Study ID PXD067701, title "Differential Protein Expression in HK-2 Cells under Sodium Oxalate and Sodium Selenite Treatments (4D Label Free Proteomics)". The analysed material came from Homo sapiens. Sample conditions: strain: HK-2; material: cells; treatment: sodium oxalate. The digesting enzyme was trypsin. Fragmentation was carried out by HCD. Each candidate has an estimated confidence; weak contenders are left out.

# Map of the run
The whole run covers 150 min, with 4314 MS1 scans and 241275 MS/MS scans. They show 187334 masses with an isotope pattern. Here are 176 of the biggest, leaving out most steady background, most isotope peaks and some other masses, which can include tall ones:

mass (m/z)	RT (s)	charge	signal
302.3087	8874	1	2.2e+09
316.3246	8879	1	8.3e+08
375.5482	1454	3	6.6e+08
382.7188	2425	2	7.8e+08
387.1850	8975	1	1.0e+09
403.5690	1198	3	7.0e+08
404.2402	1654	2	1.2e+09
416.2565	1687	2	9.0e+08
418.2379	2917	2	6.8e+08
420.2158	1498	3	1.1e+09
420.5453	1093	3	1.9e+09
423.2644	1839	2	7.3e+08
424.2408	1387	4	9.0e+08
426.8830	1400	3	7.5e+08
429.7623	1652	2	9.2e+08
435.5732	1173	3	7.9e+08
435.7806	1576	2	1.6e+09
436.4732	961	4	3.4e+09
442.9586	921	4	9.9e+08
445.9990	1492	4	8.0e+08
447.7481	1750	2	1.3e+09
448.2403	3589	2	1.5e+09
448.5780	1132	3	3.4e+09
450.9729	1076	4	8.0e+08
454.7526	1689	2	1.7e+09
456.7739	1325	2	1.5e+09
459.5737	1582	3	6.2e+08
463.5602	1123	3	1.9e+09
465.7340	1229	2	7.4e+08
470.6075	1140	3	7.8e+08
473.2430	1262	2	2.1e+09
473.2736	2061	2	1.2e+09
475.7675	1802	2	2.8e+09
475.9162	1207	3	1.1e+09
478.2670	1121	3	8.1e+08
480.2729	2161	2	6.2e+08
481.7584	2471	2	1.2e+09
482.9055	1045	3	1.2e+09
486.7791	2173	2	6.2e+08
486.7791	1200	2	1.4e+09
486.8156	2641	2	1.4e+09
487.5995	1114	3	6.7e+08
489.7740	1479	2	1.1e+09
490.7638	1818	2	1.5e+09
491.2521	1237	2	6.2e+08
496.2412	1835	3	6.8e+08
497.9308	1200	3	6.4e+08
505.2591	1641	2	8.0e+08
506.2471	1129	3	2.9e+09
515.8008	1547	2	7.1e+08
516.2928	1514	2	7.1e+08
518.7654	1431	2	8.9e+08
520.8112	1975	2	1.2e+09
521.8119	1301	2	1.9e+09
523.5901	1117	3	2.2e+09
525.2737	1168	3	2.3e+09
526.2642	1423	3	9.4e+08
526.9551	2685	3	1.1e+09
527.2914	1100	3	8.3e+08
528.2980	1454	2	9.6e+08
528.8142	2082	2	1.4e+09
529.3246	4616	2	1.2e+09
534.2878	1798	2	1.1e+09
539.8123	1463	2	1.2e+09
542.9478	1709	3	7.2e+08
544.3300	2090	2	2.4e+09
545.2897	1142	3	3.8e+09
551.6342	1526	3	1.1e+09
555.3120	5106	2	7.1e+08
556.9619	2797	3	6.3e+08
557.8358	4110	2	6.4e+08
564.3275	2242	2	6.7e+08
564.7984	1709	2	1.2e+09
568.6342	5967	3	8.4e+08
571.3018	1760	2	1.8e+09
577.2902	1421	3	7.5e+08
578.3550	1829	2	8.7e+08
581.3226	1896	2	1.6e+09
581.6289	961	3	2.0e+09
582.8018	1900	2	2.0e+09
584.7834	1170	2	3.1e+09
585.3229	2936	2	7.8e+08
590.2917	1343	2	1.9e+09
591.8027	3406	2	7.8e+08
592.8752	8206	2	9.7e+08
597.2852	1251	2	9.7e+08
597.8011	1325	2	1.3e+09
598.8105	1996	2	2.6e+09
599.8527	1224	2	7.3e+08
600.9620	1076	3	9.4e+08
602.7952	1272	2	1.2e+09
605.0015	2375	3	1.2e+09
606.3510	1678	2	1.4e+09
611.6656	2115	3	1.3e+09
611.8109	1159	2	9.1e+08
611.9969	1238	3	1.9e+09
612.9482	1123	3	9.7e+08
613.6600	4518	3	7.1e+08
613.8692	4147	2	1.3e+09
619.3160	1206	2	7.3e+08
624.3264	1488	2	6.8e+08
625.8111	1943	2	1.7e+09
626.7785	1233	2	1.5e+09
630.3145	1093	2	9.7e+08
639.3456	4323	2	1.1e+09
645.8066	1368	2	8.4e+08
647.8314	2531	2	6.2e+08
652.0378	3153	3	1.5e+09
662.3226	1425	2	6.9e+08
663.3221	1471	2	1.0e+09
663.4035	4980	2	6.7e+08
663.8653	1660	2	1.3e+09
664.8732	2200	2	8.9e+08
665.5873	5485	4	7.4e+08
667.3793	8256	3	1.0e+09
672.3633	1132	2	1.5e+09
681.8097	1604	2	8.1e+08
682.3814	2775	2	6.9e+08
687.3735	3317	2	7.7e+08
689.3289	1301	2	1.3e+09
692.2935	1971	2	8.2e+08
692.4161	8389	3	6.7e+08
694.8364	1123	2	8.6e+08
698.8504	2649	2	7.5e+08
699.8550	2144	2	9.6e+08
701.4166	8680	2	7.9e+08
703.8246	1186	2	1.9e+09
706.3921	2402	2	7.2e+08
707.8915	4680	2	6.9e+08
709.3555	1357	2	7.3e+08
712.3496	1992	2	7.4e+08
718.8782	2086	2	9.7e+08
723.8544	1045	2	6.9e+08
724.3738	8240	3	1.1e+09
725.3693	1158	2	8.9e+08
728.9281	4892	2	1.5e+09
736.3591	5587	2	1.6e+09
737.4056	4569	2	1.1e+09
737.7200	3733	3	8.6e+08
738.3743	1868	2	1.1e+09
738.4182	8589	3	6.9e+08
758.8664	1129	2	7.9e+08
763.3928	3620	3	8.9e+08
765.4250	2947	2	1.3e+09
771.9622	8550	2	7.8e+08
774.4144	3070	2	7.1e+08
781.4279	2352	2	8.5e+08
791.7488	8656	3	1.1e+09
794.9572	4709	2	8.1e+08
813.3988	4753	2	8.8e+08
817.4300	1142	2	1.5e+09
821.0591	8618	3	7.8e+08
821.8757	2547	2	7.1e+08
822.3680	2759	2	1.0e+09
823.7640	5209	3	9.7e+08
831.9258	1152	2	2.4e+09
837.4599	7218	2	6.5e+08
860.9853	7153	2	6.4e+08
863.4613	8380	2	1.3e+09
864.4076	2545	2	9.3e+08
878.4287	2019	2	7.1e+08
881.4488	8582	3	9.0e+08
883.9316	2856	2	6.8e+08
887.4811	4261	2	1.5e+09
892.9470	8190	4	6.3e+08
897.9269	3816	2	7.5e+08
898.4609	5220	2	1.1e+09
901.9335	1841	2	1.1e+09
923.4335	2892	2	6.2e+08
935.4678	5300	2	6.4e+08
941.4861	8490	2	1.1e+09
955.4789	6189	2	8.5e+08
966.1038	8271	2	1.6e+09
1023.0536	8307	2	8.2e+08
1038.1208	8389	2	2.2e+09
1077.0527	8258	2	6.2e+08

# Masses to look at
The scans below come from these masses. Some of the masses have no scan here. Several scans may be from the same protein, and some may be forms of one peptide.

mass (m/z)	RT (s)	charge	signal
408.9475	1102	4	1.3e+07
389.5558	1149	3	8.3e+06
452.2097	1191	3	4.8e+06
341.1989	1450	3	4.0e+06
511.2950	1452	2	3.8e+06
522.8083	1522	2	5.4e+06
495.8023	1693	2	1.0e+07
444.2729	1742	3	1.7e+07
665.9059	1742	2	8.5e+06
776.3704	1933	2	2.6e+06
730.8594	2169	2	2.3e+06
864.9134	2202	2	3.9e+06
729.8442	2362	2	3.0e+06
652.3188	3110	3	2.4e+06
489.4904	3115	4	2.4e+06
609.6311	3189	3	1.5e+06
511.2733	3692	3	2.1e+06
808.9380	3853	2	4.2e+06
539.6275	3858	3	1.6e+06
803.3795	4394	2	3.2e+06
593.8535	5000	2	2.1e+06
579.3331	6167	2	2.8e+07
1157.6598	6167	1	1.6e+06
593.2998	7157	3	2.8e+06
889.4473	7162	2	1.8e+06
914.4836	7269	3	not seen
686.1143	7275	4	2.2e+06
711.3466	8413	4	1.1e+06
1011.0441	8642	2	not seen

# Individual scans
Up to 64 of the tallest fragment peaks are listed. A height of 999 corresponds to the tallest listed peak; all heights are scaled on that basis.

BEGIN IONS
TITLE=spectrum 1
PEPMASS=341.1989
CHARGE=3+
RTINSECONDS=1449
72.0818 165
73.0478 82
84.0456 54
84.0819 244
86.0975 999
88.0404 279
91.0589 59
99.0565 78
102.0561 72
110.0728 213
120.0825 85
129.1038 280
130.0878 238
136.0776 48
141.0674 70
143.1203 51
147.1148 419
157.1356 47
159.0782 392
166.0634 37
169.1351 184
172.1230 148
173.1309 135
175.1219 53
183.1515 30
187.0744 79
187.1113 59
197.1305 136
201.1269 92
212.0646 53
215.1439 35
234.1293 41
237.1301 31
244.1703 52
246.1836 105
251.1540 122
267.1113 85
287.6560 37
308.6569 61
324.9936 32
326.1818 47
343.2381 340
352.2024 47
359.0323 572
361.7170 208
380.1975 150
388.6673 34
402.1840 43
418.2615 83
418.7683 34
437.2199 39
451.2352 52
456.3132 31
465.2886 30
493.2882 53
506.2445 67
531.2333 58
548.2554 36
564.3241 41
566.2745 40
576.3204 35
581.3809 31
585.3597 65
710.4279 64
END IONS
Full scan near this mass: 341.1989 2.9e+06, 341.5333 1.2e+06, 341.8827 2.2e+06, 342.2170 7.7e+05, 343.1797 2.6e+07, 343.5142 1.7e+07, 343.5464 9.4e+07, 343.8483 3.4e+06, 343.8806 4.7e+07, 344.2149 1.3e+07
Possible sequences:
1. DALHEIPVK [99%]
Interpreted peaks: 72.0818 imm V; 84.0456 imm E-18; 84.0819 imm K-17; 86.0975 imm L/I; 88.0404 a1; 102.0561 imm E; 110.0728 imm H; 129.1038 y1-18; 130.0878 y1-17; 147.1148 y1; 159.0782 a2; 169.1351 internal PV-28; 172.1230 y3^2+; 187.0744 b2; 197.1305 internal PV; 246.1836 y2; 251.1540 internal LH; 267.1113 internal HE; 343.2381 y3; 361.7170 y6^2+; 380.1975 internal LHE; 418.2615 y7^2+; 437.2199 b4; 451.2352 internal ALHE; 548.2554 b5-18; 585.3597 y5

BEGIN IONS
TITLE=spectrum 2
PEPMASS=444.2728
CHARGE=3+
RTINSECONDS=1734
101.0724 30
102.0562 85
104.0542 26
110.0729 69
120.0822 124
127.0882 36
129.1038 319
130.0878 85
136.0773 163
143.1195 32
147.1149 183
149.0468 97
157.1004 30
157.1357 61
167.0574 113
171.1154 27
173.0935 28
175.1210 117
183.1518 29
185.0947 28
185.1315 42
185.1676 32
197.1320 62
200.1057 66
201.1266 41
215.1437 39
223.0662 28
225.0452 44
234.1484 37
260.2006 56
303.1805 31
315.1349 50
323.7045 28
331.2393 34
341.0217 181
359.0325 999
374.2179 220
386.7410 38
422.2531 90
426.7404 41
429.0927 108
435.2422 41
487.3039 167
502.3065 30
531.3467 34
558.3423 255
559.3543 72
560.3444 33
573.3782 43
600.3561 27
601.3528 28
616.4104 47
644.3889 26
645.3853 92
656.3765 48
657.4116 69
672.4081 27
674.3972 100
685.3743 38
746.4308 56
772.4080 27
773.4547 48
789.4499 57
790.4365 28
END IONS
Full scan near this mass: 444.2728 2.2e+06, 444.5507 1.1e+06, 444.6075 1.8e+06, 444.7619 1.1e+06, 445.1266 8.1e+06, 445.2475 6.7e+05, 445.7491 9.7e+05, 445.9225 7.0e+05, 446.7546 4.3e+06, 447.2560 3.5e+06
Possible sequences:
1. ATKPLYVALAQR [99%]
Interpreted peaks: 101.0724 imm Q; 136.0773 imm Y; 173.0935 b2; 175.1210 y1; 303.1805 y2; 374.2179 y3; 487.3039 y4; 502.3065 internal KPLY; 558.3423 y5; 657.4116 y6; 674.3972 b6

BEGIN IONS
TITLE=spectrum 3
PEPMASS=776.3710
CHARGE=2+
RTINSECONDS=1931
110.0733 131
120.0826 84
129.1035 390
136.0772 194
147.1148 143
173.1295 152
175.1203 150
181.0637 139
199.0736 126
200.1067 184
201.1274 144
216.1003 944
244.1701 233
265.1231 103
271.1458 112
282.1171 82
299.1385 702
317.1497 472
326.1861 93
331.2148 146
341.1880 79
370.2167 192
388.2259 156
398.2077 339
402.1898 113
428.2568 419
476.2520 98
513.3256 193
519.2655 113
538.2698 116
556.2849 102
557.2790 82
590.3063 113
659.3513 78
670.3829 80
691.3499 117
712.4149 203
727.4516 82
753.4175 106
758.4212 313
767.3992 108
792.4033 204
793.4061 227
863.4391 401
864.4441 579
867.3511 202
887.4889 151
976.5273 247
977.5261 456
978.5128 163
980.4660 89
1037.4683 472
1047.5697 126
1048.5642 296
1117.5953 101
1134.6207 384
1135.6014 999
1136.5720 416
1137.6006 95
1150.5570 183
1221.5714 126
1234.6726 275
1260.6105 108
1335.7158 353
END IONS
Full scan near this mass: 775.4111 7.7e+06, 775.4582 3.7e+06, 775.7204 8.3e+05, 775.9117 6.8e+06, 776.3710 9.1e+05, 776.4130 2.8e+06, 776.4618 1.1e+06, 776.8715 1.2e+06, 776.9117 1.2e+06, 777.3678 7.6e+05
Possible sequences:
1. GAAMALGIC[Carbamidomethyl]C[Carbamidomethyl]AGTGNK [90%]
Interpreted peaks: 129.1035 y1-18; 147.1148 y1; 200.1067 b3; 402.1898 b5; 476.2520 y5; 867.3511 y8; 1037.4683 y10; 1150.5570 y11; 1221.5714 y12

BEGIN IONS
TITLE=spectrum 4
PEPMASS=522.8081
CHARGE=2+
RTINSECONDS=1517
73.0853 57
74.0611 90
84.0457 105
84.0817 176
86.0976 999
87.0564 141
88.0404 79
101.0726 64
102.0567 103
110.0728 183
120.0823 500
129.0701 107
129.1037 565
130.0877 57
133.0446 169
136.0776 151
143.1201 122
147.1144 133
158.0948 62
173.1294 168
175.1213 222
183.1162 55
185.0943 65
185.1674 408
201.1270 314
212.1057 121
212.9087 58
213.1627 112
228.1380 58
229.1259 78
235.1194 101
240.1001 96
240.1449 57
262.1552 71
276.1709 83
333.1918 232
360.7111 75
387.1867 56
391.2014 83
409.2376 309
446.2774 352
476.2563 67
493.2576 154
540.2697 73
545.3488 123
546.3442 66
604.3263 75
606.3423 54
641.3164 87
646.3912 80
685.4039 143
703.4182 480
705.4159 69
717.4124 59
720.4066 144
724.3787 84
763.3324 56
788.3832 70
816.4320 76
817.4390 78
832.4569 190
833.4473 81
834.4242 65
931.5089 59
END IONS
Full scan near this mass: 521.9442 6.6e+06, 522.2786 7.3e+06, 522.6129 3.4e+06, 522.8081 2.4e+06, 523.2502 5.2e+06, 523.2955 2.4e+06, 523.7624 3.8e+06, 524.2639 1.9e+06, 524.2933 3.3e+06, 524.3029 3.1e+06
Possible sequences:
1. IVDLTVQEK [65%]
2. LVDITDIQK [15%]
3. anything else [20%]
Interpreted peaks, taking the likeliest candidate: 74.0611 imm T; 84.0457 imm E-18; 84.0817 imm K-17; 86.0976 imm L/I; 88.0404 imm D; 101.0726 imm Q; 102.0567 imm E; 129.1037 y1-18; 130.0877 y1-17; 147.1144 y1; 185.1674 a2; 213.1627 b2; 387.1867 y3-17; 604.3263 y5; 717.4124 y6; 832.4569 y7; 931.5089 y8

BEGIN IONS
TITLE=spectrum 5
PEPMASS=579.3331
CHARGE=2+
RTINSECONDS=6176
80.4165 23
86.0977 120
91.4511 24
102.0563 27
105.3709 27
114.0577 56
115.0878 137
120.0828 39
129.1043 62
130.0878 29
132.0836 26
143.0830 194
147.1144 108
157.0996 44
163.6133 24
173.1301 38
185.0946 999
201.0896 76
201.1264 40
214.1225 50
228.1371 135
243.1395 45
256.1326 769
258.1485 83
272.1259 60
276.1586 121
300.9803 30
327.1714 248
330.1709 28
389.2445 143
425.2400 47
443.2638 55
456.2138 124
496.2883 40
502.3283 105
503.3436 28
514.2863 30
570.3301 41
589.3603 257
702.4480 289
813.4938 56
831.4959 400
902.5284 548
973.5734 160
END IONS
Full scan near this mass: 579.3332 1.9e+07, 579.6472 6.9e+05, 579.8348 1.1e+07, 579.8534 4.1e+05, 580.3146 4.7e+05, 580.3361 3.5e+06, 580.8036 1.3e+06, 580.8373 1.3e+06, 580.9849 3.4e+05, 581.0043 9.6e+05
Possible sequences:
1. [Acetyl]-AAAAELSLLEK [99%]
Interpreted peaks: 86.0977 imm L/I; 102.0563 imm E; 114.0577 b1; 115.0878 internal AA-28; 129.1043 y1-18; 130.0878 y1-17; 143.0830 internal AA; 147.1144 y1; 157.0996 a2; 173.1301 internal LS-28; 185.0946 b2; 201.0896 internal AE; 201.1264 internal LS; 214.1225 internal AAA; 228.1371 a3; 256.1326 b3; 258.1485 y2-18; 272.1259 internal AAE; 276.1586 y2; 327.1714 b4; 330.1709 internal ELS; 389.2445 y3; 456.2138 b5; 502.3283 y4; 570.3301 prec-18^2+; 589.3603 y5; 702.4480 y6; 831.4959 y7; 902.5284 y8; 973.5734 y9

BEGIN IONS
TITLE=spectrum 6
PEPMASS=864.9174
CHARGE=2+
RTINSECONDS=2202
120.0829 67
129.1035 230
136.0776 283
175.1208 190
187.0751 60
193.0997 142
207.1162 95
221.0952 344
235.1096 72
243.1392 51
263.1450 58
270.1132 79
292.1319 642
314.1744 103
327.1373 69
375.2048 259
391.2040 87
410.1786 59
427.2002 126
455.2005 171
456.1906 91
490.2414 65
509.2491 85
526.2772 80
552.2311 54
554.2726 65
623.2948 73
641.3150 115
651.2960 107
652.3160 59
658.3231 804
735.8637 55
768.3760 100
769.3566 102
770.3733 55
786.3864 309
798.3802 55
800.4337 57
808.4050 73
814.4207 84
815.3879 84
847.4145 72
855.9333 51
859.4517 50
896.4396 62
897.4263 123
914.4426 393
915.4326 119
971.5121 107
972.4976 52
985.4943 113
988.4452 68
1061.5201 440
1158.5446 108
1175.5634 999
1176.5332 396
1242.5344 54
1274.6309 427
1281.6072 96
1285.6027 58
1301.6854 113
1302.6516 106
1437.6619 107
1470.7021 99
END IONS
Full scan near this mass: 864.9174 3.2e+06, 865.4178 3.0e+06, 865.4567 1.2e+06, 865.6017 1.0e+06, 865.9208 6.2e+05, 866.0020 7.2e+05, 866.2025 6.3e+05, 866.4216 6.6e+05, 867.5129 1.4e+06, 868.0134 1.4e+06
Possible sequences:
1. GYAYVNFQQPADAER [99%]
Interpreted peaks: 120.0829 imm F; 136.0776 imm Y; 175.1208 y1; 187.0751 internal AD; 193.0997 a2; 207.1162 internal YA-28; 221.0952 b2; 235.1096 internal YA; 263.1450 internal YV; 292.1319 b3; 375.2048 y3; 455.2005 b4; 490.2414 y4; 526.2772 a5; 554.2726 b5; 651.2960 b6-17; 658.3231 y6; 768.3760 y7-18; 769.3566 y7-17; 786.3864 y7; 815.3879 b7; 896.4396 y8-18; 897.4263 y8-17; 914.4426 y8; 1061.5201 y9; 1158.5446 y10-17; 1175.5634 y10; 1274.6309 y11

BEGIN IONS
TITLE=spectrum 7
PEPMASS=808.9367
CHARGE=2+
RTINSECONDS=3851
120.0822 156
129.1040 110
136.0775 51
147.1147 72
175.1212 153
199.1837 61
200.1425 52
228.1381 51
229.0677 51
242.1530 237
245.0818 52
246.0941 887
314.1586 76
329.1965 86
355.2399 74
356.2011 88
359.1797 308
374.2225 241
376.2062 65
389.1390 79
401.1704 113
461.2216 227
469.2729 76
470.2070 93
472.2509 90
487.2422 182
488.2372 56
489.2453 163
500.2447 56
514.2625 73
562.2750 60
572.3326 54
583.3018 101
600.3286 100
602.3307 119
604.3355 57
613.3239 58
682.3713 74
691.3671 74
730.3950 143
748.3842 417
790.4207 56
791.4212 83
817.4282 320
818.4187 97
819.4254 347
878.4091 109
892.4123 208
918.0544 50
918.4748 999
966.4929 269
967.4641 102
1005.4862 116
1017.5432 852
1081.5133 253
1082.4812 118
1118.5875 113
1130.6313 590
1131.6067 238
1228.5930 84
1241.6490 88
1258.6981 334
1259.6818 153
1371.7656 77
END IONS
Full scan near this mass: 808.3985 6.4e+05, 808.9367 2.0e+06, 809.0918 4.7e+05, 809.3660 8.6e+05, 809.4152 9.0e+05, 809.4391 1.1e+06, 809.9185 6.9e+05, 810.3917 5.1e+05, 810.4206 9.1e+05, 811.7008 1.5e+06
Possible sequences:
1. MNIQLVTSQIDAQR [99%]
Interpreted peaks: 175.1212 y1; 200.1425 internal NI-28; 228.1381 internal NI; 229.0677 b2-17; 242.1530 internal IQ; 246.0941 b2; 355.2399 internal IQL; 359.1797 b3; 374.2225 y3; 470.2070 b4-17; 487.2422 b4; 489.2453 y4; 572.3326 a5; 583.3018 b5-17; 600.3286 b5; 602.3307 y5; 682.3713 b6-17; 730.3950 y6; 817.4282 y7; 918.4748 y8; 1017.5432 y9; 1130.6313 y10; 1241.6490 y11-17; 1258.6981 y11; 1371.7656 y12

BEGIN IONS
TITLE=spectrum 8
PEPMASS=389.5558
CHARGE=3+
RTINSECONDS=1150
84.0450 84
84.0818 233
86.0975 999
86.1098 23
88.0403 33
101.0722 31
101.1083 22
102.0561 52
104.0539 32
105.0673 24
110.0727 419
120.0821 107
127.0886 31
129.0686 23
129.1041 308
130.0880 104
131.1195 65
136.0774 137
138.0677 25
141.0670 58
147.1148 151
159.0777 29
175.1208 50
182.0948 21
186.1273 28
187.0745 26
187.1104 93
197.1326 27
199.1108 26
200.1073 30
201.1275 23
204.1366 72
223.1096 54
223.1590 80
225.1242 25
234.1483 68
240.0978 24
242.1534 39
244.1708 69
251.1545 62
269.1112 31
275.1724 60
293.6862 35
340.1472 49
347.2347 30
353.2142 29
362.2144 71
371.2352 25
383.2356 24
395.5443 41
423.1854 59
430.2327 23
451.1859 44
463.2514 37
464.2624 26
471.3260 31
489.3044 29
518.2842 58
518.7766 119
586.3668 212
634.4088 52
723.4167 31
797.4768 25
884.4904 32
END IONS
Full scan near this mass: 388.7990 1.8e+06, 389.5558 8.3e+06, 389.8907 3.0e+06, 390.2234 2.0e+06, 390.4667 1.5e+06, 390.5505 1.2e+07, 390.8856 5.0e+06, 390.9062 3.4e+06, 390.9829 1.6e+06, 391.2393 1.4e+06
Possible sequences:
1. IQAMHPTLAGK [99%]
Interpreted peaks: 84.0450 imm Q-17; 84.0818 imm K-17; 86.0975 imm L/I; 101.0722 imm Q; 101.1083 imm K; 104.0539 imm M; 110.0727 imm H; 129.0686 internal AG; 129.1041 y1-18; 130.0880 y1-17; 147.1148 y1; 186.1273 y2-18; 187.1104 y2-17; 199.1108 internal PT; 204.1366 y2; 225.1242 b2-17; 242.1534 b2; 269.1112 internal MH; 275.1724 y3; 293.6862 y6^2+; 340.1472 internal AMH; 353.2142 y7-18^2+; 362.2144 y7^2+; 371.2352 y4-17; 383.2356 internal PTLA; 463.2514 y9^2+; 489.3044 y5; 518.2842 y10-18^2+; 518.7766 y10-17^2+; 586.3668 y6; 723.4167 y7

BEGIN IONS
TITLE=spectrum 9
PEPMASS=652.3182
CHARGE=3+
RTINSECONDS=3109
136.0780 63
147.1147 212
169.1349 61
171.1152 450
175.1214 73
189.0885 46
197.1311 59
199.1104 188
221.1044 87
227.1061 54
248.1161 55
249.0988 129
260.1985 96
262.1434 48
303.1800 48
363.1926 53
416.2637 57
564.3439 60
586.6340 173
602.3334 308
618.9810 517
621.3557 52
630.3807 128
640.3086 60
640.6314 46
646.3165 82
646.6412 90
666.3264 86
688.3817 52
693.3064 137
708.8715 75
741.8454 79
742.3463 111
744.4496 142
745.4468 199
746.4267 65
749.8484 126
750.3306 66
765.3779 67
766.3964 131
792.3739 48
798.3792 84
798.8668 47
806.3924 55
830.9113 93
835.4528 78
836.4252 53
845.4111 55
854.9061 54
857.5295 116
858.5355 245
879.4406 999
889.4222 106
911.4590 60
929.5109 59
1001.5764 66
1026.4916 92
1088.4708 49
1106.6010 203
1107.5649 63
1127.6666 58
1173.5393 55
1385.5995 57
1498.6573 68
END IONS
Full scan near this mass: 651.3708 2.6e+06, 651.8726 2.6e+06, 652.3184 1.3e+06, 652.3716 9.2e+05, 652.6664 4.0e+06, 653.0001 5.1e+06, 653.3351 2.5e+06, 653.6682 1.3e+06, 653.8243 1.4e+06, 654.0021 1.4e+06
Possible sequences:
1. QHTTTNVFHFTFMSEK [90%]
Interpreted peaks: 147.1147 y1; 248.1161 b2-18; 249.0988 b2-17; 363.1926 y3; 646.3165 prec-18^3+; 646.6412 prec-17^3+; 742.3463 y6; 845.4111 y14^2+; 889.4222 y7; 911.4590 b8-18; 1026.4916 y8

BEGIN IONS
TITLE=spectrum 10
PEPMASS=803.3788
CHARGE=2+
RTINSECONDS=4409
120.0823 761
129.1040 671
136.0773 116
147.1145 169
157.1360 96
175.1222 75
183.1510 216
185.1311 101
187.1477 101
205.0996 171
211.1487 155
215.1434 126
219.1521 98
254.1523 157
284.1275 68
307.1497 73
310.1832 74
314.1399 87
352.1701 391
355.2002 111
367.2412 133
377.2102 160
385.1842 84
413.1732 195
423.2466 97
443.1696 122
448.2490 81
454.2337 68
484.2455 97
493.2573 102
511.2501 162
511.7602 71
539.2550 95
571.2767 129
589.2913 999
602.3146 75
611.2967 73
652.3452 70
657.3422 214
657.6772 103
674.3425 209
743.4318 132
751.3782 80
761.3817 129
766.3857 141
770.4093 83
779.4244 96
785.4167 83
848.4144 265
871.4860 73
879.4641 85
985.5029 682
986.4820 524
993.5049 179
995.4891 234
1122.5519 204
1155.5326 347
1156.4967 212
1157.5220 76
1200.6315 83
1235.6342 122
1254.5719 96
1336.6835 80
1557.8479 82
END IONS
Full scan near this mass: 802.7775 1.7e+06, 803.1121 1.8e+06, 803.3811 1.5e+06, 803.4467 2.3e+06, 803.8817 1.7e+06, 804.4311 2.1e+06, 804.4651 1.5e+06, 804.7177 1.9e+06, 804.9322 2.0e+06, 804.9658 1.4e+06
Possible sequences:
1. FGFVC[Carbamidomethyl]FSSPEEATK [99%]
Interpreted peaks: 120.0823 imm F; 129.1040 y1-18; 147.1145 y1; 205.0996 b2; 314.1399 internal SPE; 352.1701 b3; 448.2490 y4; 674.3425 y6; 761.3817 y7; 848.4144 y8; 995.4891 y9; 1155.5326 y10; 1254.5719 y11

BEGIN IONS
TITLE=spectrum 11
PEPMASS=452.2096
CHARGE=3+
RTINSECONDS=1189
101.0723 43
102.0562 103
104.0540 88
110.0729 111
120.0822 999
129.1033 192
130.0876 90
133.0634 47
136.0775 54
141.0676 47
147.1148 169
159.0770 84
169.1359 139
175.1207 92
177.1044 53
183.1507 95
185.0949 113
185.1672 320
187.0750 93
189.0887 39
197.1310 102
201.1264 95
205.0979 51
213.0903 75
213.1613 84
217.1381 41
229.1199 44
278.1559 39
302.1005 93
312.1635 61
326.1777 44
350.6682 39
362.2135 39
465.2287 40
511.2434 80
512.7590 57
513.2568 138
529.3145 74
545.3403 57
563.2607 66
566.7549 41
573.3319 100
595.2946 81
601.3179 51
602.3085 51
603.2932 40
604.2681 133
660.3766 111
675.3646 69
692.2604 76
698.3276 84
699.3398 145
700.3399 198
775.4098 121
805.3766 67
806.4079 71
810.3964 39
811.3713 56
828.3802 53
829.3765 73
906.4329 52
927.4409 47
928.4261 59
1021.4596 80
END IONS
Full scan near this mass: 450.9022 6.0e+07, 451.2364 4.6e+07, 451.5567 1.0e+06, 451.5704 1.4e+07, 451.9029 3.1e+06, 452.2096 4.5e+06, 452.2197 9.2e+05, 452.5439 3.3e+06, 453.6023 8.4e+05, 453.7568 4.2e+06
Possible sequences:
1. FGEDMDDERLK [99%]
Interpreted peaks: 102.0562 imm E; 104.0540 imm M; 120.0822 imm F; 129.1033 y1-18; 130.0876 y1-17; 147.1148 y1; 177.1044 a2; 205.0979 b2; 302.1005 internal GED; 511.2434 y8^2+; 545.3403 y4; 566.7549 y9-18^2+; 604.2681 y10^2+; 660.3766 y5; 775.4098 y6; 906.4329 y7; 1021.4596 y8

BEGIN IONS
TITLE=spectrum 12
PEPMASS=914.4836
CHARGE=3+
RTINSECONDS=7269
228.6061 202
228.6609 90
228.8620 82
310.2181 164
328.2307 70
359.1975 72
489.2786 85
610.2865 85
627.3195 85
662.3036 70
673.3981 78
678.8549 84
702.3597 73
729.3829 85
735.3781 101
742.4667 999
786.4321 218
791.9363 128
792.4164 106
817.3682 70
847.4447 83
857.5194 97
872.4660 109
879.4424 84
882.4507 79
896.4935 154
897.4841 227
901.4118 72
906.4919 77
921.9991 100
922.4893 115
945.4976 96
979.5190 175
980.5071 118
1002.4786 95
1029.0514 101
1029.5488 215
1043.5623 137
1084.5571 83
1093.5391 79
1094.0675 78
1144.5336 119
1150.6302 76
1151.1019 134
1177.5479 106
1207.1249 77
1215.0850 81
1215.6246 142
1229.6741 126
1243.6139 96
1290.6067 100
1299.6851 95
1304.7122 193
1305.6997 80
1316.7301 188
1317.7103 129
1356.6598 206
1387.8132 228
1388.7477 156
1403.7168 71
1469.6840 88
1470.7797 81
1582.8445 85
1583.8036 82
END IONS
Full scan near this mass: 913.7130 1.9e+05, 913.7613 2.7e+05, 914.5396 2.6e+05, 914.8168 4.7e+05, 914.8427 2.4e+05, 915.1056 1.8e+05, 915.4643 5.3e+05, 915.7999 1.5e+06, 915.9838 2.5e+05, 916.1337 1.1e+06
Possible sequences:
1. LAQENEVDFILLGGDLFHENKPSR [90%]
Interpreted peaks: 359.1975 y3; 735.3781 y13^2+; 921.9991 y16^2+; 979.5190 y17^2+; 1029.0514 y18^2+; 1029.5488 y18^2+ M+1; 1084.5571 y19-18^2+; 1215.0850 y21^2+; 1356.6598 y12; 1582.8445 y14

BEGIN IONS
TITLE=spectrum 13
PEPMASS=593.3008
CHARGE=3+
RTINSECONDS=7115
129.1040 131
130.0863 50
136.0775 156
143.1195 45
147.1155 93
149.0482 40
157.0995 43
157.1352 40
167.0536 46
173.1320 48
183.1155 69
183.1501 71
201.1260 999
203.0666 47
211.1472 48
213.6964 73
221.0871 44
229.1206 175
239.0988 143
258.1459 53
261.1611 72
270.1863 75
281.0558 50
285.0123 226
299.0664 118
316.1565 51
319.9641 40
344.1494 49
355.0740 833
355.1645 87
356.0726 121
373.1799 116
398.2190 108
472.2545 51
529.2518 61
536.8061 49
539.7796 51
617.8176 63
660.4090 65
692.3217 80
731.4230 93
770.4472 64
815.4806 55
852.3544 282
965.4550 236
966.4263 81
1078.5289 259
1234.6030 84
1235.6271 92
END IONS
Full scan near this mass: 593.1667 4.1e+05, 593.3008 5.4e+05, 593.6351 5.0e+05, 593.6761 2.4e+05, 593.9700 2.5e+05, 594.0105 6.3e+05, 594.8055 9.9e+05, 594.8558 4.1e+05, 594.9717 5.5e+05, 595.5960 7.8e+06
Possible sequences:
1. DLDSLGVLIC[Carbamidomethyl]YMHNK [99%]
Interpreted peaks: 129.1040 y1-18; 130.0863 y1-17; 136.0775 imm Y; 147.1155 y1; 157.0995 internal GV; 201.1260 a2; 203.0666 internal DS; 229.1206 b2; 258.1459 internal SLG; 261.1611 y2; 270.1863 internal LGV; 316.1565 a3; 344.1494 b3; 398.2190 y3; 529.2518 y4; 617.8176 y10^2+; 692.3217 y5; 852.3544 y6; 965.4550 y7; 1078.5289 y8; 1234.6030 y10

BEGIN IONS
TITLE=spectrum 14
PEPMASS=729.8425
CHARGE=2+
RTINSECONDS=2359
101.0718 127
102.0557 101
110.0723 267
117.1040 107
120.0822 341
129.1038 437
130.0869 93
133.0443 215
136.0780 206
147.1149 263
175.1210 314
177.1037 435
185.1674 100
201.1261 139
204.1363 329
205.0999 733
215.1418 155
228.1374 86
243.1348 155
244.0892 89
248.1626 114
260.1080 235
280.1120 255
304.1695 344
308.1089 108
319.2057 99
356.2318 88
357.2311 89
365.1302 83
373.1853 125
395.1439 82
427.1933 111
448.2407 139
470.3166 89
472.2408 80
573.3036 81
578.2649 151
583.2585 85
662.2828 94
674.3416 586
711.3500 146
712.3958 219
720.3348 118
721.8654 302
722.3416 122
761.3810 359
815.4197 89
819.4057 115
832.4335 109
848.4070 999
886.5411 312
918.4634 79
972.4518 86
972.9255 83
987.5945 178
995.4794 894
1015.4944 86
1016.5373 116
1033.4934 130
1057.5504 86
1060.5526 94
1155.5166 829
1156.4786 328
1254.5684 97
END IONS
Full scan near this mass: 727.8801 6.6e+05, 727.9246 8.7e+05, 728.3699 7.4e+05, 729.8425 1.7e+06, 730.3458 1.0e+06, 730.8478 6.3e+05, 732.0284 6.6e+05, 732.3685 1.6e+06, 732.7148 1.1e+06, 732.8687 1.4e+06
Compared with scan 10, the neutral mass is about 147.07 Da lighter. The peaks in common include scan 10's y1, y4, y6, y7, y8, y9, y10 and y11. Shifted by that mass: scan 10's b3 to 205.0999 (b2 here).
Possible sequences:
1. GFVC[Carbamidomethyl]FSSPEEATK [99%]
Interpreted peaks: 102.0557 imm E; 120.0822 imm F; 129.1038 y1-18; 130.0869 y1-17; 133.0443 imm C(cam); 147.1149 y1; 177.1037 a2; 205.0999 b2; 248.1626 y2; 260.1080 internal VC[Carbamidomethyl]; 280.1120 internal C[Carbamidomethyl]F-28; 304.1695 b3; 308.1089 internal C[Carbamidomethyl]F; 319.2057 y3; 395.1439 internal C[Carbamidomethyl]FS; 448.2407 y4; 578.2649 y10^2+; 674.3416 y6; 761.3810 y7; 848.4070 y8; 995.4794 y9; 1155.5166 y10; 1254.5684 y11

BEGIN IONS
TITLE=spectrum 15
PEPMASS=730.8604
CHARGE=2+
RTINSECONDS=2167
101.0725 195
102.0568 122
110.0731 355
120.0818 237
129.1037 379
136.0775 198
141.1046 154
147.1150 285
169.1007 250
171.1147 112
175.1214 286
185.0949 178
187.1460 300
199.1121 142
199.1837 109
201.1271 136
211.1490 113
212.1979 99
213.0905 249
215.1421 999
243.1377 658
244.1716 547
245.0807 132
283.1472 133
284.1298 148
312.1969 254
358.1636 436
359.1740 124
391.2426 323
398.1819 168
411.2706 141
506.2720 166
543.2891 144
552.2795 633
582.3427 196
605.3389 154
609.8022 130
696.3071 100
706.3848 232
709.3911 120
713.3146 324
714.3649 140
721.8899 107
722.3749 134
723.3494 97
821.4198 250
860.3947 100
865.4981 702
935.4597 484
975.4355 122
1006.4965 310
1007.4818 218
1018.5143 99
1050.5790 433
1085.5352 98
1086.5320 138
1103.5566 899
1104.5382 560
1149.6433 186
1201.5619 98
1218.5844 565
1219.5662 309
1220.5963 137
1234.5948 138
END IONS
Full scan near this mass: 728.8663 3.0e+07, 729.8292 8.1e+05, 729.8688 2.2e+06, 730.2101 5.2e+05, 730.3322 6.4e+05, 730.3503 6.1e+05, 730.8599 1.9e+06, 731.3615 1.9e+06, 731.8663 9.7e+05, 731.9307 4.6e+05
Possible sequences:
1. IEDPANDTVDFPK [99%]
Interpreted peaks: 102.0568 imm E; 120.0818 imm F; 129.1037 y1-18; 147.1150 y1; 215.1421 a2; 243.1377 b2; 244.1716 y2; 284.1298 internal DPA; 358.1636 b3; 391.2426 y3; 506.2720 y4; 552.2795 y10^2+; 605.3389 y5; 609.8022 y11^2+; 706.3848 y6; 821.4198 y7; 935.4597 y8; 1006.4965 y9; 1085.5352 y10-18; 1086.5320 y10-17; 1103.5566 y10; 1201.5619 y11-17; 1218.5844 y11

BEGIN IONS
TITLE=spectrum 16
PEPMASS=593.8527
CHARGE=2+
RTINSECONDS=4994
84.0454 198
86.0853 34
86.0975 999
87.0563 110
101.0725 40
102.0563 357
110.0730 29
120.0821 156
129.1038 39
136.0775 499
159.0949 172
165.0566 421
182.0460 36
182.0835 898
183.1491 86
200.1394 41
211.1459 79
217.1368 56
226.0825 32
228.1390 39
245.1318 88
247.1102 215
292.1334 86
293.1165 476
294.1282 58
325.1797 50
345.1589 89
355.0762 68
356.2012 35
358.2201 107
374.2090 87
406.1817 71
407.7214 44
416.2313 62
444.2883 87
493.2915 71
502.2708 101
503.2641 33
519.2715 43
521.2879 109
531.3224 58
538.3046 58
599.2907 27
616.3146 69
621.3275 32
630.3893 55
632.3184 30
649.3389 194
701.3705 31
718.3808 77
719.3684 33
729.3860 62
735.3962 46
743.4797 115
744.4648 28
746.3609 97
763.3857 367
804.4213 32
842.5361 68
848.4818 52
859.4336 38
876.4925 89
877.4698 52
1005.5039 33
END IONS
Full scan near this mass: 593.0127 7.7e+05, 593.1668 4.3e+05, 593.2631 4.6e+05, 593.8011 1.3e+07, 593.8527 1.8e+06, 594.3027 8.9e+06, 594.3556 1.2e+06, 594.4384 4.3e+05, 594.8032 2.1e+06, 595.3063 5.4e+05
Possible sequences:
1. TGWVLVSPLSK [55%]
2. anything else [45%]
Interpreted peaks: 86.0975 imm L/I; 129.1038 y1-18; 159.0949 imm W; 345.1589 b3; 444.2883 y4; 531.3224 y5; 630.3893 y6; 743.4797 y7; 842.5361 y8

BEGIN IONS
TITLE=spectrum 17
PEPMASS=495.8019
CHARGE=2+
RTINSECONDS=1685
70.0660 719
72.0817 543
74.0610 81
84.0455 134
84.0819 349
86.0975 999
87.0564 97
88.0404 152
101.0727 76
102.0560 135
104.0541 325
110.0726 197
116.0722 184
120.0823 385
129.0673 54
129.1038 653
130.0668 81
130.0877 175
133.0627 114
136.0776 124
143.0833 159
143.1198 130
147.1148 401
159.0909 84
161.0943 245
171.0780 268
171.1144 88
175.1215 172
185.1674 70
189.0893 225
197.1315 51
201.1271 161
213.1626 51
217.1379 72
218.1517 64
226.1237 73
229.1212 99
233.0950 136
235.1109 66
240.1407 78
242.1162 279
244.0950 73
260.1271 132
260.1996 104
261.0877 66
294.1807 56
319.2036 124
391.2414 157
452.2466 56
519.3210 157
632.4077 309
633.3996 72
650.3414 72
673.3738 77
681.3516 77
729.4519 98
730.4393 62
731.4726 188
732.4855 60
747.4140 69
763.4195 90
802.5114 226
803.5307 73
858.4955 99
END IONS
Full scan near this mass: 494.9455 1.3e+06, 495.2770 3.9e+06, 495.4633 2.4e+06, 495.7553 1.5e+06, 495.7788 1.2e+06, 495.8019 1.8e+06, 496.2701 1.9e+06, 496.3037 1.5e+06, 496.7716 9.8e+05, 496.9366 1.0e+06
Possible sequences:
1. STAVLSITAK [99%]
Interpreted peaks: 72.0817 imm V; 74.0610 imm T; 84.0819 imm K-17; 86.0975 imm L/I; 129.1038 y1-18; 130.0877 y1-17; 143.1198 internal AV-28; 147.1148 y1; 161.0943 a2; 171.0780 b2-18; 171.1144 internal AV; 185.1674 internal VL-28; 189.0893 b2; 201.1271 y2-17; 213.1626 internal VL; 218.1517 y2; 242.1162 b3-18; 260.1271 b3; 319.2036 y3; 519.3210 y5; 632.4077 y6; 731.4726 y7; 802.5114 y8

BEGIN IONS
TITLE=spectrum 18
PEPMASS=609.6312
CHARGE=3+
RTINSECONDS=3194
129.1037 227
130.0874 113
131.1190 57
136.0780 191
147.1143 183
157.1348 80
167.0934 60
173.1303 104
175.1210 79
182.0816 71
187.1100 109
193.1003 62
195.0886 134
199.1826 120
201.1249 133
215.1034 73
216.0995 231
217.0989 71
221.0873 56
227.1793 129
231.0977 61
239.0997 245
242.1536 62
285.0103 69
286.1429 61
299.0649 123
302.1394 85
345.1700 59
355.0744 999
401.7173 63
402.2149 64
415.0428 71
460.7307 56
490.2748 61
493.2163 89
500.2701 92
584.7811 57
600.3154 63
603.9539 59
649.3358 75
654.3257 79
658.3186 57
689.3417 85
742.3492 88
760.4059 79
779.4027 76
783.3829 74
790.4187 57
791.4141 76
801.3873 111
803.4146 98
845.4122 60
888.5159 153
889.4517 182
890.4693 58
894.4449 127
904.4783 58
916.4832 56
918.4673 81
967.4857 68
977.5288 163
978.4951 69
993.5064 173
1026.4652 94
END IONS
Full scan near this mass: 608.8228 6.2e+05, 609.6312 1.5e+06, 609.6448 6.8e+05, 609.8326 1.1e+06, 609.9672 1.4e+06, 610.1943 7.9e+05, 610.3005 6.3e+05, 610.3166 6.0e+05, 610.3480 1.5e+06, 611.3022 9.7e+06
Compared with scan 9, this peptide measures about 128.06 Da lighter. Recurring here: scan 9's y1, y6 and y14^2+.
Possible sequences:
1. HTTTNVFHFTFMSEK [70%]
2. anything else [30%]
Interpreted peaks: 129.1037 y1-18; 130.0874 y1-17; 147.1143 y1; 239.0997 y4-17^2+; 345.1700 y3-18; 460.7307 b8-18^2+; 584.7811 b10-18^2+; 603.9539 prec-17^3+; 654.3257 b6; 658.3186 b11-18^2+; 742.3492 y6; 783.3829 b7-18; 801.3873 b7; 845.4122 y14^2+; 1026.4652 y8

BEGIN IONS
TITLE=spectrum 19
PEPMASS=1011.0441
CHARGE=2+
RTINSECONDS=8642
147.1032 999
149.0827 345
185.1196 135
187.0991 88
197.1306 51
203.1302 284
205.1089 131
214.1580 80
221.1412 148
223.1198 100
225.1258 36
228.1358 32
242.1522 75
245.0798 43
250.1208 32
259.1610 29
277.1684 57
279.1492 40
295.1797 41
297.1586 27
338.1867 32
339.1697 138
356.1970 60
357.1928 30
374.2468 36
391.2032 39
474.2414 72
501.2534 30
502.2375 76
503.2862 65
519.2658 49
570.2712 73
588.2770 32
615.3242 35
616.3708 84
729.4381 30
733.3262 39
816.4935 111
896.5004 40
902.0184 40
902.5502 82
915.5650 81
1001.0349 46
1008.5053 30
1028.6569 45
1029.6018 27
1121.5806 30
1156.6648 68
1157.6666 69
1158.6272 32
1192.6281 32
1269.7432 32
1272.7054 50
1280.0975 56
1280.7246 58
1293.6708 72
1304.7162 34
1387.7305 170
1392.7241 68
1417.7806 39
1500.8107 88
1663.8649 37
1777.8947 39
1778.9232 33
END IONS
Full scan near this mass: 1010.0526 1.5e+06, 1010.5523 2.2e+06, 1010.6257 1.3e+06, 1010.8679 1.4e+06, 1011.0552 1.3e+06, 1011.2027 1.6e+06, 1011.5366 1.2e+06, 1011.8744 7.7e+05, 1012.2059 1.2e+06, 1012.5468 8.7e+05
Possible sequences:
1. MSPLSIVTALVDKIDMC[Carbamidomethyl]K [90%]
Interpreted peaks: 902.0184 y16^2+; 1008.5053 y8; 1121.5806 y9; 1192.6281 y10; 1293.6708 y11; 1392.7241 y12

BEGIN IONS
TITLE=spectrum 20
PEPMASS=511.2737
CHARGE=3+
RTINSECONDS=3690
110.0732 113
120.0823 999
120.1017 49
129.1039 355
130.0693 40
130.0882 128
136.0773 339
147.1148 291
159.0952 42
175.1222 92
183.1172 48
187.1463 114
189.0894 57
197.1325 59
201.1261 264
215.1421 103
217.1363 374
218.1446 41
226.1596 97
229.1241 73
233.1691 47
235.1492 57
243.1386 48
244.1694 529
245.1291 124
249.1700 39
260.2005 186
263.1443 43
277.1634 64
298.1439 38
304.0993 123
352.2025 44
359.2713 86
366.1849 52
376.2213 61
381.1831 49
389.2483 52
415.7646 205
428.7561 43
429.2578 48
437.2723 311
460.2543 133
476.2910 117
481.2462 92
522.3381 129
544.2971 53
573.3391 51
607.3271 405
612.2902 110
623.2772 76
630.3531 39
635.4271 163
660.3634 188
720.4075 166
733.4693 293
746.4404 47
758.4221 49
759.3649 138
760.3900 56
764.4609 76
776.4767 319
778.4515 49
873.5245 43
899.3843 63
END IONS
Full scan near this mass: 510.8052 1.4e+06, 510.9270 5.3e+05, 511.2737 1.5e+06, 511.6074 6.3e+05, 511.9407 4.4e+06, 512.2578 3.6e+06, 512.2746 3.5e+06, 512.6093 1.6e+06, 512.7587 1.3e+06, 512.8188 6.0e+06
Possible sequences:
1. TIHEMFLSTLDPK [99%]
Interpreted peaks: 110.0732 imm H; 120.0823 imm F; 129.1039 y1-18; 130.0882 y1-17; 147.1148 y1; 187.1463 a2; 197.1325 b2-18; 215.1421 b2; 226.1596 y2-18; 244.1694 y2; 352.2025 b3; 481.2462 b4; 612.2902 b5; 660.3634 y6; 759.3649 b6

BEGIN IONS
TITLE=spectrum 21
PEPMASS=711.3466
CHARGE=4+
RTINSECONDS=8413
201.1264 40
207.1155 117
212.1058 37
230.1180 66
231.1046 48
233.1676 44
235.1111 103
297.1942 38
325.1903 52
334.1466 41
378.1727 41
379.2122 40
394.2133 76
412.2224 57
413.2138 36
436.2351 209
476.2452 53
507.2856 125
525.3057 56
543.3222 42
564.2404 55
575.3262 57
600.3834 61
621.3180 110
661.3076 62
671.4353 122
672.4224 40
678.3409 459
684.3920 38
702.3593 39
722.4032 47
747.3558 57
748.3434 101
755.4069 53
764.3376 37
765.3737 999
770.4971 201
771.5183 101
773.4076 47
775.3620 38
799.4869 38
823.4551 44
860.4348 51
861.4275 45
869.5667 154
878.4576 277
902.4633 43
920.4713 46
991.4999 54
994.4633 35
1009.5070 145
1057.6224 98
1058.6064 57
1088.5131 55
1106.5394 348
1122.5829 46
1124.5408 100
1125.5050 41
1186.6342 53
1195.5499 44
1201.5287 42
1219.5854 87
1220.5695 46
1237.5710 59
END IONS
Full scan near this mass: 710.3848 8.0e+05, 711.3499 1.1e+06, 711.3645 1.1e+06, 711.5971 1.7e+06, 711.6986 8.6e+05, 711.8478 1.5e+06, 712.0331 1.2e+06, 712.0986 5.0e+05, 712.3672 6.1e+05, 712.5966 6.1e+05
Possible sequences:
1. MQMFQLHGDEFC[Carbamidomethyl]PVLDATFVMVAR [60%]
2. anything else [40%]
Interpreted peaks: 230.1180 y4-17^2+; 412.2224 y7^2+; 575.3262 y5; 722.4032 y6; 823.4551 y7; 991.4999 y9-18; 1009.5070 y9; 1122.5829 y10; 1125.5050 b19-18^2+

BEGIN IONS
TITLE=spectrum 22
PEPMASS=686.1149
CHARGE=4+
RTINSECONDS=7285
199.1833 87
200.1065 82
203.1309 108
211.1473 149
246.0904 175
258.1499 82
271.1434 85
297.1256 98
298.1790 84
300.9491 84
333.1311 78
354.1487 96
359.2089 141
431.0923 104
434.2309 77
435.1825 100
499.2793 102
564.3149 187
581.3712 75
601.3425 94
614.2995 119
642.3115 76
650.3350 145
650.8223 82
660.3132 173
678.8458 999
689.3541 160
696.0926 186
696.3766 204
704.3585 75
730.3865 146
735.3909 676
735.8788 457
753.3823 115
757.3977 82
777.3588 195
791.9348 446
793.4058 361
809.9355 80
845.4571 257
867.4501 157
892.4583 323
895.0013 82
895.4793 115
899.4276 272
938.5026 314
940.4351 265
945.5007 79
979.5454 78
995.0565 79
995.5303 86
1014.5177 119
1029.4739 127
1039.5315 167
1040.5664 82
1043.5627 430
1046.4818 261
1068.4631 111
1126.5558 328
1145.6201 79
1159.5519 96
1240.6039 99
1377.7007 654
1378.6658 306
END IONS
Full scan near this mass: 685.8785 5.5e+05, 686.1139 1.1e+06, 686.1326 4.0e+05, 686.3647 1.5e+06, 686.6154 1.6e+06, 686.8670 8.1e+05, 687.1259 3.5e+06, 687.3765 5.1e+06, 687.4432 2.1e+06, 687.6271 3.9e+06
Possible sequences:
1. LAQENEVDFILLGGDLFHENKPSR [99%]
Interpreted peaks: 359.2089 y3; 434.2309 y7^2+; 564.3149 y9^2+; 601.3425 y5; 650.3350 y11^2+; 678.8458 y12^2+; 730.3865 y6; 735.3909 y13^2+; 791.9348 y14^2+; 867.4501 y7; 899.4276 b8; 1014.5177 y8; 1029.4739 b9-17; 1046.4818 b9; 1159.5519 b10; 1240.6039 b22^2+

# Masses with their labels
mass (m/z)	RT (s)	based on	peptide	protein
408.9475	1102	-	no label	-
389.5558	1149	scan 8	IQAMHPTLAGK	PABPC1 (or a close relative)
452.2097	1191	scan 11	FGEDMDDERLK	PABPC1 (or a close relative)
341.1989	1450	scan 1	DALHEIPVK	IGFBP7
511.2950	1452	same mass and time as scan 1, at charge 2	DALHEIPVK	IGFBP7
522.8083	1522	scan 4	IVDLTVQEK (uncertain)	EEF1E1, if the peptide is right
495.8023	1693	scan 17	STAVLSITAK	PSMD1
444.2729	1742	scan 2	ATKPLYVALAQR	PABPC1 (or a close relative)
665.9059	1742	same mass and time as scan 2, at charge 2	ATKPLYVALAQR	PABPC1 (or a close relative)
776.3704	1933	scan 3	GAAMALGIC[Carbamidomethyl]C[Carbamidomethyl]AGTGNK	PSMD1
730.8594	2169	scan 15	IEDPANDTVDFPK	CTNND1
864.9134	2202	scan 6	GYAYVNFQQPADAER	PABPC1 (or a close relative)
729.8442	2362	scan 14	GFVC[Carbamidomethyl]FSSPEEATK	PABPC1 (or a close relative)
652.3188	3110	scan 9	QHTTTNVFHFTFMSEK	ACOT9
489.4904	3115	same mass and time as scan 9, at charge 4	QHTTTNVFHFTFMSEK	ACOT9
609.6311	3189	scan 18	HTTTNVFHFTFMSEK (uncertain)	ACOT9, if the peptide is right
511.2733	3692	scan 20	TIHEMFLSTLDPK	ACOT9
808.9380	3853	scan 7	MNIQLVTSQIDAQR	ALYREF
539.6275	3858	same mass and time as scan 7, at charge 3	MNIQLVTSQIDAQR	ALYREF
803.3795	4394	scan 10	FGFVC[Carbamidomethyl]FSSPEEATK	PABPC1 (or a close relative)
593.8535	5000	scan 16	TGWVLVSPLSK (uncertain)	IGFBP7, if the peptide is right
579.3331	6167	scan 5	[Acetyl]-AAAAELSLLEK	EEF1E1
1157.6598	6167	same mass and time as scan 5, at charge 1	[Acetyl]-AAAAELSLLEK	EEF1E1
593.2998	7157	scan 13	DLDSLGVLIC[Carbamidomethyl]YMHNK	ACOT9
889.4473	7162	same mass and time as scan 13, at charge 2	DLDSLGVLIC[Carbamidomethyl]YMHNK	ACOT9
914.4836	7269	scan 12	LAQENEVDFILLGGDLFHENKPSR	MRE11
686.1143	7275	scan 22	LAQENEVDFILLGGDLFHENKPSR	MRE11
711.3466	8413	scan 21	MQMFQLHGDEFC[Carbamidomethyl]PVLDATFVMVAR (uncertain)	ACOT9, if the peptide is right
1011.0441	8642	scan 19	MSPLSIVTALVDKIDMC[Carbamidomethyl]K	ACOT9

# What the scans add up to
- Scans 2, 6, 8, 10, 11 and 14: 6 peptides of Polyadenylate-binding protein 1 (PABPC1, P11940). These scans cover residues 53-67, 198-208, 335-348, 359-370 and 570-580 of its 636 residues. Each could also come from a close relative.
- Scans 3 and 17: 2 peptides of 26S proteasome non-ATPase regulatory subunit 1 (PSMD1, Q99460). These scans cover residues 651-666 and 829-838 of its 953 residues.
- Scans 9, 13, 19 and 20: 4 peptides of Acyl-coenzyme A thioesterase 9, mitochondrial (ACOT9, Q9Y305). These scans cover residues 119-133, 139-156, 260-272 and 384-399 of its 439 residues. Scans 18 and 21 may belong here too.